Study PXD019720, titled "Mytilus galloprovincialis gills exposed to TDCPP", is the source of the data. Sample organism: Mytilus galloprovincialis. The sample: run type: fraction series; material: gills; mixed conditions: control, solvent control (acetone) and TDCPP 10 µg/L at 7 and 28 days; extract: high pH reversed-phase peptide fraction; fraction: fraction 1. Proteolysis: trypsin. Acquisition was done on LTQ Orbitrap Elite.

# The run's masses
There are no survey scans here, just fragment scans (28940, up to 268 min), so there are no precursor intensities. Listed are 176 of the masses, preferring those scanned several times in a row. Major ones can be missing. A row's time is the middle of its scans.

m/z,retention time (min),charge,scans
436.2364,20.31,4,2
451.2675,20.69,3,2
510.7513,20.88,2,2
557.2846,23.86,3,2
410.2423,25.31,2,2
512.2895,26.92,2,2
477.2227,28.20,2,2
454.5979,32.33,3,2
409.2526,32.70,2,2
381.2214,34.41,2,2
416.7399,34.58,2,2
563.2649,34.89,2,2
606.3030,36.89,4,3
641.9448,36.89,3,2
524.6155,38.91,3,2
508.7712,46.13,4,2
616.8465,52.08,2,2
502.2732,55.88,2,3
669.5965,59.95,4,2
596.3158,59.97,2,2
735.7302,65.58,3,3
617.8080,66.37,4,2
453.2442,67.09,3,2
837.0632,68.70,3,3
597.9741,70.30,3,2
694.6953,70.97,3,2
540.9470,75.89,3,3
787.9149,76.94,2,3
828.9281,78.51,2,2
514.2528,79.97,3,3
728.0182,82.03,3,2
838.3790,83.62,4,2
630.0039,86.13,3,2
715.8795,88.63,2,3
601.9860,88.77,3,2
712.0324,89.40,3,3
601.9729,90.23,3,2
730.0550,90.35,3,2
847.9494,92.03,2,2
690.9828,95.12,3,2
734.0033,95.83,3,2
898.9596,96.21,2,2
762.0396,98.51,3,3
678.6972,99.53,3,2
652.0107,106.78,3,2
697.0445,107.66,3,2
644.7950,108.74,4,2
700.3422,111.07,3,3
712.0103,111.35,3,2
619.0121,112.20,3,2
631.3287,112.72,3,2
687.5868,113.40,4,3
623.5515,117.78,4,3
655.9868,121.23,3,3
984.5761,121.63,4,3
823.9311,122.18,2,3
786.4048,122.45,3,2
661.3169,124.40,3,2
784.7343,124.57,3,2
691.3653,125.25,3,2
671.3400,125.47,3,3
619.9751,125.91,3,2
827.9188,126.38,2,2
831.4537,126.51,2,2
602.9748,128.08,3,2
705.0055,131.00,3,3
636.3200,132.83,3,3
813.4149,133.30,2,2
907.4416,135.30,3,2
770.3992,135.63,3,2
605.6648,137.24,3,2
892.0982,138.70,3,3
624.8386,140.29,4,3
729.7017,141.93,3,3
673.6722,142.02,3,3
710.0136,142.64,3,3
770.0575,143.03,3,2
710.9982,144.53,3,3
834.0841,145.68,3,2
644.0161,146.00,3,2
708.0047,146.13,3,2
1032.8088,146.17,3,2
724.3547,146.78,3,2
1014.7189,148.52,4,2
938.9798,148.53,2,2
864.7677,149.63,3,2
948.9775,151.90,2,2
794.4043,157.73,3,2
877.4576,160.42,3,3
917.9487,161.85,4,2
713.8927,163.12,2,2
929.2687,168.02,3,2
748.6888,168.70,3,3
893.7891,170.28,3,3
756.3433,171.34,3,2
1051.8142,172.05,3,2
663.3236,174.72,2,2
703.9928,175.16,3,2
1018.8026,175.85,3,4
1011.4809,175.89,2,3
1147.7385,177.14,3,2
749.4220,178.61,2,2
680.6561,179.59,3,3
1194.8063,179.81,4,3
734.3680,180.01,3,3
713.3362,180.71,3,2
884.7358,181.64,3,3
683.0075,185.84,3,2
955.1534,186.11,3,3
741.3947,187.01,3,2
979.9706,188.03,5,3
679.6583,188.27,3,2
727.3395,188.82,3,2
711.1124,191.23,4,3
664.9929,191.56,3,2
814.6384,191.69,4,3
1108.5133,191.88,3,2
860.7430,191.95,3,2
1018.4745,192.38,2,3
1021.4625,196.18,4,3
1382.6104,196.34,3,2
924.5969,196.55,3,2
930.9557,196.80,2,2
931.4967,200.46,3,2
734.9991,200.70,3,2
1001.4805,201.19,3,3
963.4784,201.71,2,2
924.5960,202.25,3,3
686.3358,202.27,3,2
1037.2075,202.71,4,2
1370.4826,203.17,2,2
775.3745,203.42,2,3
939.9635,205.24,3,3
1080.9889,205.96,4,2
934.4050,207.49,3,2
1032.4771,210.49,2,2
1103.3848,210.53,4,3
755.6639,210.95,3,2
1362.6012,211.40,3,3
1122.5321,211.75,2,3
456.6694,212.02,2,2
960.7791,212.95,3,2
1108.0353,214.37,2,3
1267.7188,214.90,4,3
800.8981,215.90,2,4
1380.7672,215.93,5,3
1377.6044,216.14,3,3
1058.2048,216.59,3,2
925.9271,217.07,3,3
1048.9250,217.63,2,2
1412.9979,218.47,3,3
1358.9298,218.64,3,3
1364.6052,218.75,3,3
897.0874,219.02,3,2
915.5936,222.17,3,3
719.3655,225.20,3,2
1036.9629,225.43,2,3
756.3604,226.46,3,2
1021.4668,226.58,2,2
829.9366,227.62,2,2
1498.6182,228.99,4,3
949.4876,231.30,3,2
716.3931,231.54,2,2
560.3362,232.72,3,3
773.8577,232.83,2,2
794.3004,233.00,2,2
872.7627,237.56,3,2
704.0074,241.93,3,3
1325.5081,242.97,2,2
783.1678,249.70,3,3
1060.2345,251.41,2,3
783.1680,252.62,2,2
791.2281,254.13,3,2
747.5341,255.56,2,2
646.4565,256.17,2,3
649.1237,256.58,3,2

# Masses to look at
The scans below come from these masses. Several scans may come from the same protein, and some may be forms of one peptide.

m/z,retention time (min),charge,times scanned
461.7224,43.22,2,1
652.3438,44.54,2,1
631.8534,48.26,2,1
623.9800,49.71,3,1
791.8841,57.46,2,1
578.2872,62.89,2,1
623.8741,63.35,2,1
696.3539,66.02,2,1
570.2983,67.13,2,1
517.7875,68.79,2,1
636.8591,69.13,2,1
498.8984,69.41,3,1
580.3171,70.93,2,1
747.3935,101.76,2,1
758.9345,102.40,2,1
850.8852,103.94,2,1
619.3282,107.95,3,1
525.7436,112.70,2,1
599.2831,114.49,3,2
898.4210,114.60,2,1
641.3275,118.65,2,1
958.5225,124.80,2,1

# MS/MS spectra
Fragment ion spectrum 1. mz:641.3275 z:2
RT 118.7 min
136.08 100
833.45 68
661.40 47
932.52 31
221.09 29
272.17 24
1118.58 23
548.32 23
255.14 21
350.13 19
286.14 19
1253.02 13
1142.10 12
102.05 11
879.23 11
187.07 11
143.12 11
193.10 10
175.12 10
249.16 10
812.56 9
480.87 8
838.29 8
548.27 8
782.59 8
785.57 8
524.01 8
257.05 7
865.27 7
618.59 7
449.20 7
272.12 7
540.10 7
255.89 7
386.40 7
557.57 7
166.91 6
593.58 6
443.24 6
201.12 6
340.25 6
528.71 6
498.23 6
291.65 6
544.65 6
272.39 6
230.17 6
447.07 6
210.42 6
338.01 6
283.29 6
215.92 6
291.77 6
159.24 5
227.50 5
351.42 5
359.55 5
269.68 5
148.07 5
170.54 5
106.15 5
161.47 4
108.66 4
What each peak is:
175.12  y1 +R
272.17  y2 +P
548.32  y4 +YI
661.40  y5 +I
833.45  y7 +GD
932.52  y8 +V
1118.58  y10 +GE
221.09  b2 +YG
350.13  b3 +E
449.20  b4 +V
255.14  y2-NH3
193.10  a2
187.07  internal-GE
272.12  internal-VGD
286.14  internal-GEV
102.05  immonium E
136.08  immonium Y
ID: YGEVGDIYIPR
Confidence: 0.99
Source protein: Splicing factor, arginine/serine-rich 2 (MGAL_10B028012, A0A8B6BML0)

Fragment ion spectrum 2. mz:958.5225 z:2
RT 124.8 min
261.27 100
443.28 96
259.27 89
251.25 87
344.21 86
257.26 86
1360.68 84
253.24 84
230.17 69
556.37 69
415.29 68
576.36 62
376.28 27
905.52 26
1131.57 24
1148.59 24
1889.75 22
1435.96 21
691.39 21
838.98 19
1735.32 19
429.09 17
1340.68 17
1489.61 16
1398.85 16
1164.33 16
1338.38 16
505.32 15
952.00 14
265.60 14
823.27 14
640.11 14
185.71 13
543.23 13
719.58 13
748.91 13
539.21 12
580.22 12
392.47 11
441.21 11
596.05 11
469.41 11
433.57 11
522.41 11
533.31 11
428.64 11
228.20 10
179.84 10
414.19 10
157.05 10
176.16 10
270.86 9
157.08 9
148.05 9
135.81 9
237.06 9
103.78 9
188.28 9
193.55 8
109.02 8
What each peak is:
376.28  y1 +K(+229.16)
505.32  y2 +E
576.36  y3 +A
691.39  y4 +D
905.52  y6 +TL
1148.59  y8 +QD
1360.68  y10 +PD
344.21  b1 +(+229.16)-N
443.28  b2 +V
556.37  b3 +L
1340.68  b10
1131.57  y8-NH3
415.29  a2
230.17  cleaved tag
ID: (+229.16)-NVLPDQDTLDAEK(+229.16)
Confidence: 0.99
Source protein: Thymosin beta (MGAL_10B004180, A0A8B6DFA7)

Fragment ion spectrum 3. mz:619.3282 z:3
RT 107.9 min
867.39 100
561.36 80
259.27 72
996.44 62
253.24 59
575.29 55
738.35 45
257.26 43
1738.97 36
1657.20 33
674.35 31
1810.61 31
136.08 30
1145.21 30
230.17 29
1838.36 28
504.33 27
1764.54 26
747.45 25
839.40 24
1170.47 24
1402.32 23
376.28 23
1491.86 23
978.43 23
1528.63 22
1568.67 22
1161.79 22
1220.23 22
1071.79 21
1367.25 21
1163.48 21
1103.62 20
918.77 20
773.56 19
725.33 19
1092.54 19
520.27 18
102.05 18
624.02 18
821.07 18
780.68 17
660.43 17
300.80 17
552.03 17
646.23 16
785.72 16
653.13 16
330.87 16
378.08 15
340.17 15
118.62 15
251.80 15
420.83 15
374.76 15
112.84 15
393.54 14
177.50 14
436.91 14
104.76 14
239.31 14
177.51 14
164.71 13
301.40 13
What each peak is:
376.28  y1 +K(+229.16)
504.33  y2 +Q
561.36  y3 +G
660.43  y4 +V
747.45  y5 +S
575.29  b3 +(+229.16)-SEE
738.35  b4 +Y
867.39  b5 +E
996.44  b6 +E
978.43  b6-H2O
839.40  a5
102.05  immonium E
136.08  immonium Y
230.17  cleaved tag
ID: (+229.16)-SEEYEEISVGQK(+229.16)
Confidence: 0.99
Source protein: phosphatidylinositol-3,4,5-trisphosphate 5-phosphatase (MGAL_10B061752, A0A8B6HDW2)

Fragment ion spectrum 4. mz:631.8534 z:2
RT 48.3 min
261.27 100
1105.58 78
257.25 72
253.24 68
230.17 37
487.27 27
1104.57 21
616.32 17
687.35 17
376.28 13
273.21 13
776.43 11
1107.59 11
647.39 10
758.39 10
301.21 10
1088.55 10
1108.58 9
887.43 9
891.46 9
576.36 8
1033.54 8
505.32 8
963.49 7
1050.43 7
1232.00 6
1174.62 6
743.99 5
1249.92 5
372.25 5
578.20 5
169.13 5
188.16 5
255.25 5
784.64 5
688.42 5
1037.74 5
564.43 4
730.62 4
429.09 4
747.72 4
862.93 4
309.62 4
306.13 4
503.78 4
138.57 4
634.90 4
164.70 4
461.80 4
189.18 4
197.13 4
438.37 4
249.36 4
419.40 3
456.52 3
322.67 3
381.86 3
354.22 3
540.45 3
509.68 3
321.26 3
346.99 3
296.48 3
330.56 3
What each peak is:
376.28  y1 +K(+229.16)
505.32  y2 +E
576.36  y3 +A
647.39  y4 +A
776.43  y5 +E
891.46  y6 +D
301.21  b1 +(+229.16)-A
372.25  b2 +A
487.27  b3 +D
616.32  b4 +E
687.35  b5 +A
758.39  b6 +A
887.43  b7 +E
273.21  a1
230.17  cleaved tag
ID: (+229.16)-AADEAAEK(+229.16)
Confidence: 0.99
Source protein: Glutamate synthase (NADPH/NADH) (MGAL_10B036620, A0A8B6CAD4)

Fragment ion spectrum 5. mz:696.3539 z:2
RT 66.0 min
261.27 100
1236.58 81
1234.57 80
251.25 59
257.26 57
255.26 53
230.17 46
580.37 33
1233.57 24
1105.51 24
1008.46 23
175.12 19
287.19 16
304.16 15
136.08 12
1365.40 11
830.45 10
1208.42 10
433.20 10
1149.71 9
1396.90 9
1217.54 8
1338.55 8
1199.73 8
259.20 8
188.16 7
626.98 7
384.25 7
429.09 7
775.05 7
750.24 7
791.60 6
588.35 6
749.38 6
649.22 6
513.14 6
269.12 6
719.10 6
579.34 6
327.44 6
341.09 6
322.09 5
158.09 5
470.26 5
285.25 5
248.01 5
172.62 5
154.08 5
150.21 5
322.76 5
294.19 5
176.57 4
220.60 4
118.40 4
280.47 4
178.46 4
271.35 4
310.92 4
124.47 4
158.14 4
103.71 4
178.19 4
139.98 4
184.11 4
What each peak is:
175.12  y1 +R
304.16  y2 +E
433.20  y3 +E
1008.46  y8
1105.51  y9 +P
287.19  b1 +(+229.16)-G
384.25  b2 +P
580.37  b4 +PV
830.45  b6 +YS
158.09  y1-NH3
259.20  a1
136.08  immonium Y
230.17  cleaved tag
ID: (+229.16)-GPPVYSEEER
Confidence: 0.99
Source protein: ethanolamine-phosphate cytidylyltransferase (MGAL_10B040346, A0A8B6HPI9)

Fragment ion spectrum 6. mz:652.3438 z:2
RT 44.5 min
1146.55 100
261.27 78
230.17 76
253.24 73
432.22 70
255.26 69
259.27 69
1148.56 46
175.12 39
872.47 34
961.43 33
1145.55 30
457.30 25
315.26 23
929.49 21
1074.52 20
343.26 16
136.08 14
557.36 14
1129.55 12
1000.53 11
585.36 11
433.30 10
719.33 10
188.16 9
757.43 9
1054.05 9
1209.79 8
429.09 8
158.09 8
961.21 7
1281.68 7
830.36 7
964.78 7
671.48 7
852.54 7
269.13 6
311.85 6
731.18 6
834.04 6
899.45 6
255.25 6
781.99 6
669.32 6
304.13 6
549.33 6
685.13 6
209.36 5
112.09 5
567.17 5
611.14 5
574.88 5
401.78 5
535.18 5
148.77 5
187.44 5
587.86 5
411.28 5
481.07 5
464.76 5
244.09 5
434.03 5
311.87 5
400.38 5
What each peak is:
175.12  y1 +R
432.22  y4 +GAE
719.33  y7 +TAD
961.43  y9 +NQ
343.26  b1 +(+229.16)-I
457.30  b2 +N
585.36  b3 +Q
872.47  b6 +TAD
929.49  b7 +G
1000.53  b8 +A
158.09  y1-NH3
830.36  y8-NH3
315.26  a1
557.36  a3
244.09  internal-ADG
112.09  immonium R-NH3
230.17  cleaved tag
ID: (+229.16)-INQTADGAER
Confidence: 0.99
Source protein: Ubiquitin-like domain-containing protein (MGAL_10B019503, A0A8B6FCP3)

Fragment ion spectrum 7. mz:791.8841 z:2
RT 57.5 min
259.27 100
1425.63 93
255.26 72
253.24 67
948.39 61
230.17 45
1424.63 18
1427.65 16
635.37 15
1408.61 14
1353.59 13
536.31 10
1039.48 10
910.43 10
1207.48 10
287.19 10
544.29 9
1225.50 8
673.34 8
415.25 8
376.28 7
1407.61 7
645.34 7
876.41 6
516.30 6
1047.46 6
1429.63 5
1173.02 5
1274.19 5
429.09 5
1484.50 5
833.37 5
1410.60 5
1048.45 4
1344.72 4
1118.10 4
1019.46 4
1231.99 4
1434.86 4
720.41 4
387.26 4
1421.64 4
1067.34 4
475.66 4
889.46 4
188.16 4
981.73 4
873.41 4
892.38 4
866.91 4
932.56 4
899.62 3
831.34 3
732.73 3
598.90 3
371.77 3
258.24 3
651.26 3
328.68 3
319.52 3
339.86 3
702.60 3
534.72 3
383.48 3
What each peak is:
376.28  y1 +K(+229.16)
536.31  y2 +C(+57.02)
635.37  y3 +V
910.43  y5 +C(+57.02)D
1039.48  y6 +E
287.19  b1 +(+229.16)-G
415.25  b2 +Q
544.29  b3 +E
673.34  b4 +E
833.37  b5 +C(+57.02)
948.39  b6 +D
1047.46  b7 +V
387.26  a2
516.30  a3
645.34  a4
1019.46  a7
230.17  cleaved tag
ID: (+229.16)-GQEEC(+57.02)DVC(+57.02)K(+229.16)
Confidence: 0.99
Source protein: Saposin (MGAL_10B011361, A0A8B6D0W8)

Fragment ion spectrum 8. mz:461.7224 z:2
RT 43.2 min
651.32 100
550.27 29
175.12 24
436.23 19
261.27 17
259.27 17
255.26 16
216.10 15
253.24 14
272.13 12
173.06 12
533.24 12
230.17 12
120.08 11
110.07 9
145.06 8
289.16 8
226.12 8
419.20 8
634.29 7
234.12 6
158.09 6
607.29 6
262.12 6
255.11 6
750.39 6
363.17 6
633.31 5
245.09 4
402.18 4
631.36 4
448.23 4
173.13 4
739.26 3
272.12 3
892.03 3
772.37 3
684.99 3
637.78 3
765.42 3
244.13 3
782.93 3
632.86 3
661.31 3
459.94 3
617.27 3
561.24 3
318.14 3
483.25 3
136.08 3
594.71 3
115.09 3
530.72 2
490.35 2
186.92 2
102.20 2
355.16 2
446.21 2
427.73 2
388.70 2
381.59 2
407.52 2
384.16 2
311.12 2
What each peak is:
175.12  y1 +R
289.16  y2 +N
436.23  y3 +F
550.27  y4 +N
651.32  y5 +T
750.39  y6 +V
173.06  b2 +DG
272.12  b3 +V
158.09  y1-NH3
272.13  y2-NH3
419.20  y3-NH3
533.24  y4-NH3
633.31  y5-H2O
355.16  b4-H2O
145.06  a2
244.13  a3
216.10  internal-TN
234.12  internal-NF-CO
262.12  internal-NF
363.17  internal-TNF
120.08  immonium F
ID: DGVTNFNR
Confidence: 0.99
Source protein: Thymosin beta (MGAL_10B004180, A0A8B6DFA7)

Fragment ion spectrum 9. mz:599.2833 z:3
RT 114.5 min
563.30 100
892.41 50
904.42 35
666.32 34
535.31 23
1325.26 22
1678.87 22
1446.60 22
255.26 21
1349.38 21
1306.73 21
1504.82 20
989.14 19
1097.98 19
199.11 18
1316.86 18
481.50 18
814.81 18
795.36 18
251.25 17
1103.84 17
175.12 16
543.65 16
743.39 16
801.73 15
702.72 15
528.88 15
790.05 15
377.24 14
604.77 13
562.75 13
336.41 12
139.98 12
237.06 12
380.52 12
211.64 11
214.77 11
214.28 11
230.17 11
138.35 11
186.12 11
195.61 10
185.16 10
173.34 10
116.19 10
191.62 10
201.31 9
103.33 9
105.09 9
What each peak is:
175.12  y1 +R
666.32  y5
795.36  y6 +E
892.41  y7 +P
377.24  b1 +(+229.16)-F
563.30  b3 +GE
904.42  b6 +PED
535.31  a3
230.17  cleaved tag
ID: (+229.16)-FGEPEDPESEQFR
Confidence: 0.99
Source protein: Heterogeneous nuclear ribonucleoprotein A1/A3 (MGAL_10B024018, A0A8B6D100)

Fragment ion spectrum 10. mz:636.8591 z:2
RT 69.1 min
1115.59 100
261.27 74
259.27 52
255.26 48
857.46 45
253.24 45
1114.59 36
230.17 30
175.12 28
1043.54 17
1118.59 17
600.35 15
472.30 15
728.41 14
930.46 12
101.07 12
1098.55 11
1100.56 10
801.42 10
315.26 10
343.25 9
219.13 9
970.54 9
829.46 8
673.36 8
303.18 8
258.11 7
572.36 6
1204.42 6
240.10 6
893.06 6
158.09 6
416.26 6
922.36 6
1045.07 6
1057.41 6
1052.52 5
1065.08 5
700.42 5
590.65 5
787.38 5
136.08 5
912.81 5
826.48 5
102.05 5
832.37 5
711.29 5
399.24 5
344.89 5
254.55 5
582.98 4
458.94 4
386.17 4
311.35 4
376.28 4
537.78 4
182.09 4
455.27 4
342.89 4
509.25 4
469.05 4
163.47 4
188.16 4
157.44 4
What each peak is:
175.12  y1 +R
303.18  y2 +Q
416.26  y3 +L
673.36  y5 +QE
801.42  y6 +Q
930.46  y7 +E
343.25  b1 +(+229.16)-L
472.30  b2 +E
600.35  b3 +Q
728.41  b4 +Q
857.46  b5 +E
970.54  b6 +L
158.09  y1-NH3
399.24  y3-NH3
315.26  a1
572.36  a3
700.42  a4
829.46  a5
386.17  internal-EQQ
101.07  immonium Q
102.05  immonium E
230.17  cleaved tag
ID: (+229.16)-LEQQELQR
Confidence: 0.99
Source protein: Uncharacterized protein (MGAL_10B038214, A0A8B6CNY4)

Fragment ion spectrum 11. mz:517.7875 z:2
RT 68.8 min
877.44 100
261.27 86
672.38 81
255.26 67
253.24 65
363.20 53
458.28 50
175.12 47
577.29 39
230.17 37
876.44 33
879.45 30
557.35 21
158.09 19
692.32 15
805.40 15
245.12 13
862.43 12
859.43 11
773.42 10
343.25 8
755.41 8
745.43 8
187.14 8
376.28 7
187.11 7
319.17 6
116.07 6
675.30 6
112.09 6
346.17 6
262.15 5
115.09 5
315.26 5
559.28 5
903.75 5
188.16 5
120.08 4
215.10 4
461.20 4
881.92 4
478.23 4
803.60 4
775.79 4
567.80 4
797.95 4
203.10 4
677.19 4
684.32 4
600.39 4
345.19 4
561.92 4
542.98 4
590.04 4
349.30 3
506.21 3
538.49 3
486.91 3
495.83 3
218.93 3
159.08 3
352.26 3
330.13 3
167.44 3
What each peak is:
175.12  y1 +R
262.15  y2 +S
363.20  y3 +T
478.23  y4 +D
577.29  y5 +V
692.32  y6 +D
343.25  b1 +(+229.16)-L
458.28  b2 +D
557.35  b3 +V
672.38  b4 +D
773.42  b5 +T
158.09  y1-NH3
245.12  y2-NH3
345.19  y3-H2O
346.17  y3-NH3
461.20  y4-NH3
559.28  y5-H2O
675.30  y6-NH3
755.41  b5-H2O
315.26  a1
745.43  a5
330.13  internal-DVD
112.09  immonium R-NH3
230.17  cleaved tag
ID: (+229.16)-LDVDTSR
Confidence: 0.99
Source protein: Transglutaminase 1 (MGAL_10B082882, A0A8B6EMR0)

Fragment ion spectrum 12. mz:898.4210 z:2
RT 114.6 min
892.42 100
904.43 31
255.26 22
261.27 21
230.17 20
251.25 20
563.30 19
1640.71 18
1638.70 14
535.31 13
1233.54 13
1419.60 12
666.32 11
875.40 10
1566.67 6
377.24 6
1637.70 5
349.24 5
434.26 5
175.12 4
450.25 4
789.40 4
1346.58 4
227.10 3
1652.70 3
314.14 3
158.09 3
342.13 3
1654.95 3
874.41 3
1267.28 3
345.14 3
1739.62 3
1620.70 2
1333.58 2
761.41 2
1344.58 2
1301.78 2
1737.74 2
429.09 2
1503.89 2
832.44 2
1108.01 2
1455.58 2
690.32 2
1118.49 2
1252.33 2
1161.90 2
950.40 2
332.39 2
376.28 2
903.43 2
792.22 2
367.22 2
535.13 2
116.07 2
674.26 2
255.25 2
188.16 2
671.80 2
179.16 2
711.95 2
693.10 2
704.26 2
Same neutral mass as scan 9, in a different charge state and at about the same time. Shared peaks include that scan's b1, b3, b6, y1, y5 and y7.
What each peak is:
175.12  y1 +R
450.25  y3 +QF
666.32  y5 +SE
892.42  y7 +PE
1233.54  y10 +PED
1419.60  y12 +GE
377.24  b1 +(+229.16)-F
434.26  b2 +G
563.30  b3 +E
789.40  b5 +PE
904.43  b6 +D
158.09  y1-NH3
874.41  y7-H2O
875.40  y7-NH3
349.24  a1
535.31  a3
227.10  internal-EP
314.14  internal-PES
342.13  internal-PED
345.14  internal-SEQ
230.17  cleaved tag
ID: (+229.16)-FGEPEDPESEQFR
Confidence: 0.99
Source protein: Heterogeneous nuclear ribonucleoprotein A1/A3 (MGAL_10B024018, A0A8B6D100)

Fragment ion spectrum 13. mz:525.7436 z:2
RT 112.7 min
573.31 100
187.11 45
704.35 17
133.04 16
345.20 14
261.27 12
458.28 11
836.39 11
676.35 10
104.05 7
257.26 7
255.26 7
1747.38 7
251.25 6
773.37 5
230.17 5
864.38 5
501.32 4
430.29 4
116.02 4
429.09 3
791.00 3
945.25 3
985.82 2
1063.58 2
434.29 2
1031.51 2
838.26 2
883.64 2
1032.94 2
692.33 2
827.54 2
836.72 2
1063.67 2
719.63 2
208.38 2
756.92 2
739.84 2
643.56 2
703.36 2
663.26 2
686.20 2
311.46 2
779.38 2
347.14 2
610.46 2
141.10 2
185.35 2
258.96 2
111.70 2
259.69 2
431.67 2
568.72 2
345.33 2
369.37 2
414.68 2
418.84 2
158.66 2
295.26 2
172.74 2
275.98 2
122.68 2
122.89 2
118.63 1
What each peak is:
187.11  y2 +PA
347.14  y3 +C(+57.02)
345.20  b1 +(+229.16)-D
458.28  b2 +I
573.31  b3 +D
704.35  b4 +M
864.38  b5 +C(+57.02)
430.29  a2
676.35  a4
836.39  a5
104.05  immonium M
133.04  immonium C(cam)
230.17  cleaved tag
ID: (+229.16)-DIDMC(+57.02)PA
Confidence: 0.90
Source protein: Saposin (MGAL_10B011361, A0A8B6D0W8)

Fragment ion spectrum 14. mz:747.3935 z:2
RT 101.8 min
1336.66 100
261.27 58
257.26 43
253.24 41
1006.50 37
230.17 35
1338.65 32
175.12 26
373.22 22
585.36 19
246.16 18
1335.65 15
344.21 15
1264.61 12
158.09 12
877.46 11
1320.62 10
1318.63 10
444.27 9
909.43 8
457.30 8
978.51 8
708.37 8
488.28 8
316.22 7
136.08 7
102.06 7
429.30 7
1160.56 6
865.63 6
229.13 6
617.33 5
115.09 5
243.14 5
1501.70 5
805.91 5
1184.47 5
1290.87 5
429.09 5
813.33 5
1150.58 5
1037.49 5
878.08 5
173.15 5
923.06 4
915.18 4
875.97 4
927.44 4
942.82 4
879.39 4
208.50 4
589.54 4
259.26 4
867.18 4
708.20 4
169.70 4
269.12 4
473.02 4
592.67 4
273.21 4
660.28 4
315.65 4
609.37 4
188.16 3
What each peak is:
175.12  y1 +R
246.16  y2 +A
488.28  y4 +LE
617.33  y5 +E
909.43  y7 +YE
1037.49  y8 +Q
1150.58  y9 +L
344.21  b1 +(+229.16)-N
457.30  b2 +L
585.36  b3 +Q
877.46  b5 +YE
1006.50  b6 +E
158.09  y1-NH3
229.13  y2-NH3
316.22  a1
429.30  a2
978.51  a6
102.06  immonium E
136.08  immonium Y
230.17  cleaved tag
ID: (+229.16)-NLQYEELEAR
Confidence: 0.99
Source protein: non-specific serine/threonine protein kinase (MGAL_10B033857, A0A8B6EM96)

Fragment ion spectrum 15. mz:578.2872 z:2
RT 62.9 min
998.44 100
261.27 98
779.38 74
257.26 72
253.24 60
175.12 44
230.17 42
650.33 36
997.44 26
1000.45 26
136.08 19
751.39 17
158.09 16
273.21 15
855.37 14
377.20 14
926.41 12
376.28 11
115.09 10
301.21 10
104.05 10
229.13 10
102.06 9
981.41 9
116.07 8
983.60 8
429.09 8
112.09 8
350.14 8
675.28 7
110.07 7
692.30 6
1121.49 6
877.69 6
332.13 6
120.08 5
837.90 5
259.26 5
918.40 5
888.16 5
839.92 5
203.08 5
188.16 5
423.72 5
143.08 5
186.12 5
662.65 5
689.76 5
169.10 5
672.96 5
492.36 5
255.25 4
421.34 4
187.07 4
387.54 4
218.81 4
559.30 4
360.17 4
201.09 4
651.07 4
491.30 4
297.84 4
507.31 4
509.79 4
What each peak is:
175.12  y1 +R
377.20  y3 +MA
692.30  y6 +DAE
855.37  y7 +Y
301.21  b1 +(+229.16)-A
650.33  b4 +YDA
779.38  b5 +E
158.09  y1-NH3
229.13  y2-NH3
360.17  y3-NH3
675.28  y6-NH3
273.21  a1
751.39  a5
332.13  internal-AEM
350.14  internal-YDA
102.06  immonium E
104.05  immonium M
112.09  immonium R-NH3
136.08  immonium Y
230.17  cleaved tag
ID: (+229.16)-AYDAEMAR
Confidence: 0.95
Source protein: Eukaryotic translation initiation factor 3 subunit A (MGAL_10B047468, A0A8B6EYI6)

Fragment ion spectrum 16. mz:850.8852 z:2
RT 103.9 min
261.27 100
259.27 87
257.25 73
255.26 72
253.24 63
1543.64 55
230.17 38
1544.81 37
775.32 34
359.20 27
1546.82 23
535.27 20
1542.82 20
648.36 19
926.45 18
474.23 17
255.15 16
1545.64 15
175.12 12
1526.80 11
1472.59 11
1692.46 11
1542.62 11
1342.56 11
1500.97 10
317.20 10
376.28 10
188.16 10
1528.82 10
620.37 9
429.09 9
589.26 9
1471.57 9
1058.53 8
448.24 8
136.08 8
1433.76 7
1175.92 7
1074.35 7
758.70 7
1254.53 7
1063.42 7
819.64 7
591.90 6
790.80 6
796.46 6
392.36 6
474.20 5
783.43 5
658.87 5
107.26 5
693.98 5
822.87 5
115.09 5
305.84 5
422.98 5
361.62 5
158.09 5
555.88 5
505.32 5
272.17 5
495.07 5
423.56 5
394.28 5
What each peak is:
175.12  y1 +R
272.17  y2 +P
359.20  y3 +S
474.23  y4 +D
589.26  y5 +D
775.32  y7 +AD
317.20  b1 +(+229.16)-S
448.24  b2 +M
535.27  b3 +S
648.36  b4 +L
926.45  b6 +YD
1342.56  b10
158.09  y1-NH3
255.15  y2-NH3
620.37  a4
136.08  immonium Y
230.17  cleaved tag
ID: (+229.16)-SMSLYDADDDSPR
Confidence: 0.99
Source protein: Uncharacterized protein (MGAL_10B041226, A0A8B6HMV5)

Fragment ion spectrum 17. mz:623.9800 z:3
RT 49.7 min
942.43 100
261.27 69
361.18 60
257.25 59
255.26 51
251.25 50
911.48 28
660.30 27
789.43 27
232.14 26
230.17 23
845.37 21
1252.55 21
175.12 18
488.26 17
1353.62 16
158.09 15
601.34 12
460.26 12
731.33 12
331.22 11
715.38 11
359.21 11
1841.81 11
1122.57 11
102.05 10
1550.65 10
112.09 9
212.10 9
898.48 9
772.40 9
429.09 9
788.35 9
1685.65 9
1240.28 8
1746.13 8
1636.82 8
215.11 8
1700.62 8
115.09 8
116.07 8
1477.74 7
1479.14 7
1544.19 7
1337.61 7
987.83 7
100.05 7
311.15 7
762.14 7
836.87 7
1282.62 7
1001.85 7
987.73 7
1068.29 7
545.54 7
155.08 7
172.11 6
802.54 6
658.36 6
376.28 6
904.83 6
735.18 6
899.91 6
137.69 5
What each peak is:
175.12  y1 +R
232.14  y2 +G
361.18  y3 +E
660.30  y6 +PSD
731.33  y7 +A
788.35  y8 +G
845.37  y9 +G
942.43  y10 +P
359.21  b1 +(+229.16)-E
488.26  b2 +E
601.34  b3 +L
658.36  b4 +G
715.38  b5 +G
772.40  b6 +G
158.09  y1-NH3
215.11  y2-NH3
1252.55  y14-NH3
911.48  b7-NH3
1122.57  b10-NH3
331.22  a1
460.26  a2
155.08  internal-PG
212.10  internal-PGG
102.05  immonium E
112.09  immonium R-NH3
230.17  cleaved tag
ID: (+229.16)-EELGGGRPGGAPSDEGR
Confidence: 0.99
Source protein: Eukaryotic translation initiation factor 3 subunit A (MGAL_10B047468, A0A8B6EYI6)

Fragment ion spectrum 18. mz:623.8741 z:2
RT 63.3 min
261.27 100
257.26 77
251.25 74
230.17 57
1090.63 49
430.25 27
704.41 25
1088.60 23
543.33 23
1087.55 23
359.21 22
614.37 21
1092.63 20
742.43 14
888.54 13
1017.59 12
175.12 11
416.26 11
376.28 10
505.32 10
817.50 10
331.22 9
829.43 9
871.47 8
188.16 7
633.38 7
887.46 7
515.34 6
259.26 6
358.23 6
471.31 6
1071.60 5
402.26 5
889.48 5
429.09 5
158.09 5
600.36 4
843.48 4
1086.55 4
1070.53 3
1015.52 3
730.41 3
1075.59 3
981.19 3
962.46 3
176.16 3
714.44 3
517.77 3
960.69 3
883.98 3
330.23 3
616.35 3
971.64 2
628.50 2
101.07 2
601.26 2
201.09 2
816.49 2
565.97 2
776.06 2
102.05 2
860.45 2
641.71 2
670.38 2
What each peak is:
376.28  y1 +K(+229.16)
505.32  y2 +E
633.38  y3 +Q
704.41  y4 +A
817.50  y5 +I
888.54  y6 +A
359.21  b1 +(+229.16)-E
430.25  b2 +A
543.33  b3 +I
614.37  b4 +A
742.43  b5 +Q
871.47  b6 +E
616.35  y3-NH3
331.22  a1
402.26  a2
515.34  a3
714.44  a5
843.48  a6
101.07  immonium Q
102.05  immonium E
230.17  cleaved tag
ID: (+229.16)-EAIAQEK(+229.16)
Confidence: 0.99
Source protein: Thymosin beta (MGAL_10B004180, A0A8B6DFA7)
Apparently also in the isolation window: (+229.16)-QLENDQLR (2+, m/z 622.84): y1 175.12, y3 416.26, b2 471.31, b3 600.36, b5 829.43, y7 887.46

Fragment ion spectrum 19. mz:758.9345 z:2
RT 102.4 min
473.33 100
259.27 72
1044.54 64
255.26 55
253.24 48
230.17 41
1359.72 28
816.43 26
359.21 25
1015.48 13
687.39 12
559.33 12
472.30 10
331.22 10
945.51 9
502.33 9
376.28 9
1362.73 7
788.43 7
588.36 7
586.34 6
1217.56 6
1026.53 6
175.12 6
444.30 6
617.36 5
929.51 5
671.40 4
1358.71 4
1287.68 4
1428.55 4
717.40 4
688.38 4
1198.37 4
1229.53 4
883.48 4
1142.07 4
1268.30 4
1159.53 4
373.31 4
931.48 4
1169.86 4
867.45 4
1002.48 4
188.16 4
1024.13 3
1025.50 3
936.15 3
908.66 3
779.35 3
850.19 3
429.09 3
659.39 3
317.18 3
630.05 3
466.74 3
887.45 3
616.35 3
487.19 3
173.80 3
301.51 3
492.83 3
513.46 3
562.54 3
What each peak is:
376.28  y1 +K(+229.16)
473.33  y2 +P
588.36  y3 +D
359.21  b1 +(+229.16)-E
472.30  b2 +L
559.33  b3 +S
687.39  b4 +Q
816.43  b5 +E
929.51  b6 +I
1044.54  b7 +D
1026.53  b7-H2O
331.22  a1
444.30  a2
659.39  a4
788.43  a5
230.17  cleaved tag
ID: (+229.16)-ELSQEIDPK(+229.16)
Confidence: 0.99
Source protein: Saposin (MGAL_10B011361, A0A8B6D0W8)

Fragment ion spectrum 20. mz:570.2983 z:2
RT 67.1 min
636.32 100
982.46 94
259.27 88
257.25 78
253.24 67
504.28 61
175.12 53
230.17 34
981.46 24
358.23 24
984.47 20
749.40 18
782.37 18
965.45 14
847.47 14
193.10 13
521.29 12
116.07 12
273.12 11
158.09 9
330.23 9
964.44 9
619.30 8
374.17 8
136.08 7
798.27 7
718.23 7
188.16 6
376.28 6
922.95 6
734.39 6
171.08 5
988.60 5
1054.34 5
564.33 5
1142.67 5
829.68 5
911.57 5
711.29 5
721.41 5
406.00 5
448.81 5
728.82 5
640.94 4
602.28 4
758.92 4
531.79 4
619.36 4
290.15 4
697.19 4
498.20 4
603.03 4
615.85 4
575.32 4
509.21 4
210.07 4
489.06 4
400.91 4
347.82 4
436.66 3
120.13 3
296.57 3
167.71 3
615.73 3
What each peak is:
175.12  y1 +R
290.15  y2 +D
504.28  y4 +IT
619.30  y5 +D
782.37  y6 +Y
358.23  b1 +(+229.16)-Q
521.29  b2 +Y
636.32  b3 +D
749.40  b4 +I
158.09  y1-NH3
273.12  y2-NH3
374.17  y3-NH3
602.28  y5-NH3
330.23  a1
721.41  a4
136.08  immonium Y
230.17  cleaved tag
ID: (+229.16)-QYDITDR
Confidence: 0.98
Source protein: Selenium-binding protein 1 (MGAL_10B044391, A0A8B6CP85)

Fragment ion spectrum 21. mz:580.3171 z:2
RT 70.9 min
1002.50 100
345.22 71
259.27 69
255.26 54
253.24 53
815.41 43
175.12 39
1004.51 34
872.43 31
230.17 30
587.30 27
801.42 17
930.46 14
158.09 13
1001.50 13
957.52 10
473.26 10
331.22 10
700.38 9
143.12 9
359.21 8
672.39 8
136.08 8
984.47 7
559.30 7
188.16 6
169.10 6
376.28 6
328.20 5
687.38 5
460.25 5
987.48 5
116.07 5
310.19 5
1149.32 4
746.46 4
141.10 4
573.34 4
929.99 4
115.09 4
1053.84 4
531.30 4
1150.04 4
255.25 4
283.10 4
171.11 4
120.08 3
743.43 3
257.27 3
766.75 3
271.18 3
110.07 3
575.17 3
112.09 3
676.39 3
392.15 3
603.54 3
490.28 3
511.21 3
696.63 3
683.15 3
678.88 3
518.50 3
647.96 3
What each peak is:
175.12  y1 +R
345.22  y3 +GL
460.25  y4 +D
573.34  y5 +L
687.38  y6 +N
801.42  y7 +N
359.21  b1 +(+229.16)-E
473.26  b2 +N
587.30  b3 +N
700.38  b4 +L
815.41  b5 +D
872.43  b6 +G
158.09  y1-NH3
271.18  y2-NH3
328.20  y3-NH3
331.22  a1
559.30  a3
672.39  a4
112.09  immonium R-NH3
230.17  cleaved tag
ID: (+229.16)-ENNLDGLR
Confidence: 0.99
Source protein: Ubiquitin-like domain-containing protein (MGAL_10B019503, A0A8B6FCP3)

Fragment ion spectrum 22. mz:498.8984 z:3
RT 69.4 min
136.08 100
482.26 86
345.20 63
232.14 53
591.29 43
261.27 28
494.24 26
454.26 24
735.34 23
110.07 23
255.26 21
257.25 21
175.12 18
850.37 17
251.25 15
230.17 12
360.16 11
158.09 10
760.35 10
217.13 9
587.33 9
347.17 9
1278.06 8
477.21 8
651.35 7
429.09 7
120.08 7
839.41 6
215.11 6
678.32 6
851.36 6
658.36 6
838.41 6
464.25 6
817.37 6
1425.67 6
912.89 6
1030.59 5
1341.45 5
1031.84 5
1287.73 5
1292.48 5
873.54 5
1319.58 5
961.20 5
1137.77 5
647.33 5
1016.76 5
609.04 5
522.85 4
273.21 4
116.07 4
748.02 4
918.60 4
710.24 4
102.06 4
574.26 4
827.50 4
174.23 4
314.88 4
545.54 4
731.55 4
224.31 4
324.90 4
What each peak is:
175.12  y1 +R
232.14  y2 +G
347.17  y3 +D
494.24  y4 +F
591.29  y5 +P
678.32  y6 +S
735.34  y7 +G
850.37  y8 +D
345.20  b1 +(+229.16)-D
482.26  b2 +H
760.35  b4 +YD
817.37  b5 +G
158.09  y1-NH3
215.11  y2-NH3
477.21  y4-NH3
574.26  y5-NH3
464.25  b2-H2O
454.26  a2
360.16  internal-PFD
110.07  immonium H
120.08  immonium F
136.08  immonium Y
230.17  cleaved tag
ID: (+229.16)-DHYDGSPFDGR
Confidence: 0.99
Source protein: Matrix metalloproteinase-14 (Membrane-inserted) (MGAL_10B067316, A0A8B6FQS1)

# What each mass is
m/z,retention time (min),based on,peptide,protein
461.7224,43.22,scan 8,DGVTNFNR,Thymosin beta (A0A8B6DFA7)
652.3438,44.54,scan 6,(+229.16)-INQTADGAER,Ubiquitin-like domain-containing protein (A0A8B6FCP3)
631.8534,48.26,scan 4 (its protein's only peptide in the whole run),(+229.16)-AADEAAEK(+229.16),Glutamate synthase (NADPH/NADH) (A0A8B6CAD4) (rests on one peptide)
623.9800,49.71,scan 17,(+229.16)-EELGGGRPGGAPSDEGR,Eukaryotic translation initiation factor 3 subunit A (A0A8B6EYI6)
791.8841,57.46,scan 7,(+229.16)-GQEEC(+57.02)DVC(+57.02)K(+229.16),Saposin (A0A8B6D0W8)
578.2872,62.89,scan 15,(+229.16)-AYDAEMAR,Eukaryotic translation initiation factor 3 subunit A (A0A8B6EYI6)
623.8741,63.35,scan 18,(+229.16)-EAIAQEK(+229.16),Thymosin beta (A0A8B6DFA7)
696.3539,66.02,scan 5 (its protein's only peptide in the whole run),(+229.16)-GPPVYSEEER,ethanolamine-phosphate cytidylyltransferase (A0A8B6HPI9) (rests on one peptide)
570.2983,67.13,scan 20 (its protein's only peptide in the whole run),(+229.16)-QYDITDR,Selenium-binding protein 1 (A0A8B6CP85) (rests on one peptide)
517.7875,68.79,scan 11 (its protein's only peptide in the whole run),(+229.16)-LDVDTSR,Transglutaminase 1 (A0A8B6EMR0) (rests on one peptide)
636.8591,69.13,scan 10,(+229.16)-LEQQELQR,Uncharacterized protein (A0A8B6CNY4)
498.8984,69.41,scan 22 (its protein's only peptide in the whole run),(+229.16)-DHYDGSPFDGR,Matrix metalloproteinase-14 (Membrane-inserted) (A0A8B6FQS1) (rests on one peptide)
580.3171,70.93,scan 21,(+229.16)-ENNLDGLR,Ubiquitin-like domain-containing protein (A0A8B6FCP3)
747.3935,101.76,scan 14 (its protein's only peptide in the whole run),(+229.16)-NLQYEELEAR,non-specific serine/threonine protein kinase (A0A8B6EM96) (rests on one peptide)
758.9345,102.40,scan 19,(+229.16)-ELSQEIDPK(+229.16),Saposin (A0A8B6D0W8)
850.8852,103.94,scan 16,(+229.16)-SMSLYDADDDSPR,Uncharacterized protein (A0A8B6HMV5)
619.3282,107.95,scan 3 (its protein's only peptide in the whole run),(+229.16)-SEEYEEISVGQK(+229.16),"phosphatidylinositol-3,4,5-trisphosphate 5-phosphatase (A0A8B6HDW2) (rests on one peptide)"
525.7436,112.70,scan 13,(+229.16)-DIDMC(+57.02)PA,Saposin (A0A8B6D0W8)
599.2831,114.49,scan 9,(+229.16)-FGEPEDPESEQFR,Heterogeneous nuclear ribonucleoprotein A1/A3 (A0A8B6D100)
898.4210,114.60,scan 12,(+229.16)-FGEPEDPESEQFR,Heterogeneous nuclear ribonucleoprotein A1/A3 (A0A8B6D100)
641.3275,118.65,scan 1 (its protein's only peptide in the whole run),YGEVGDIYIPR,"Splicing factor, arginine/serine-rich 2 (A0A8B6BML0) (rests on one peptide)"
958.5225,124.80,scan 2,(+229.16)-NVLPDQDTLDAEK(+229.16),Thymosin beta (A0A8B6DFA7)

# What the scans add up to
- Scans 2, 8 and 18: 3 peptides of Thymosin beta (MGAL_10B004180, A0A8B6DFA7). These scans cover residues 41-47, 187-199 and 206-213 of its 240 residues.
- Scans 6 and 21: 2 peptides of Ubiquitin-like domain-containing protein (MGAL_10B019503, A0A8B6FCP3). These scans cover residues 502-511 and 635-642 of its 869 residues.
- Scans 7, 13 and 19: 3 peptides of Saposin (MGAL_10B011361, A0A8B6D0W8). These scans cover residues 268-276, 754-762 and 767-773 of its 808 residues.
- Scans 15 and 17: 2 peptides of Eukaryotic translation initiation factor 3 subunit A (MGAL_10B047468, A0A8B6EYI6). These scans cover residues 600-607 and 870-886 of its 921 residues.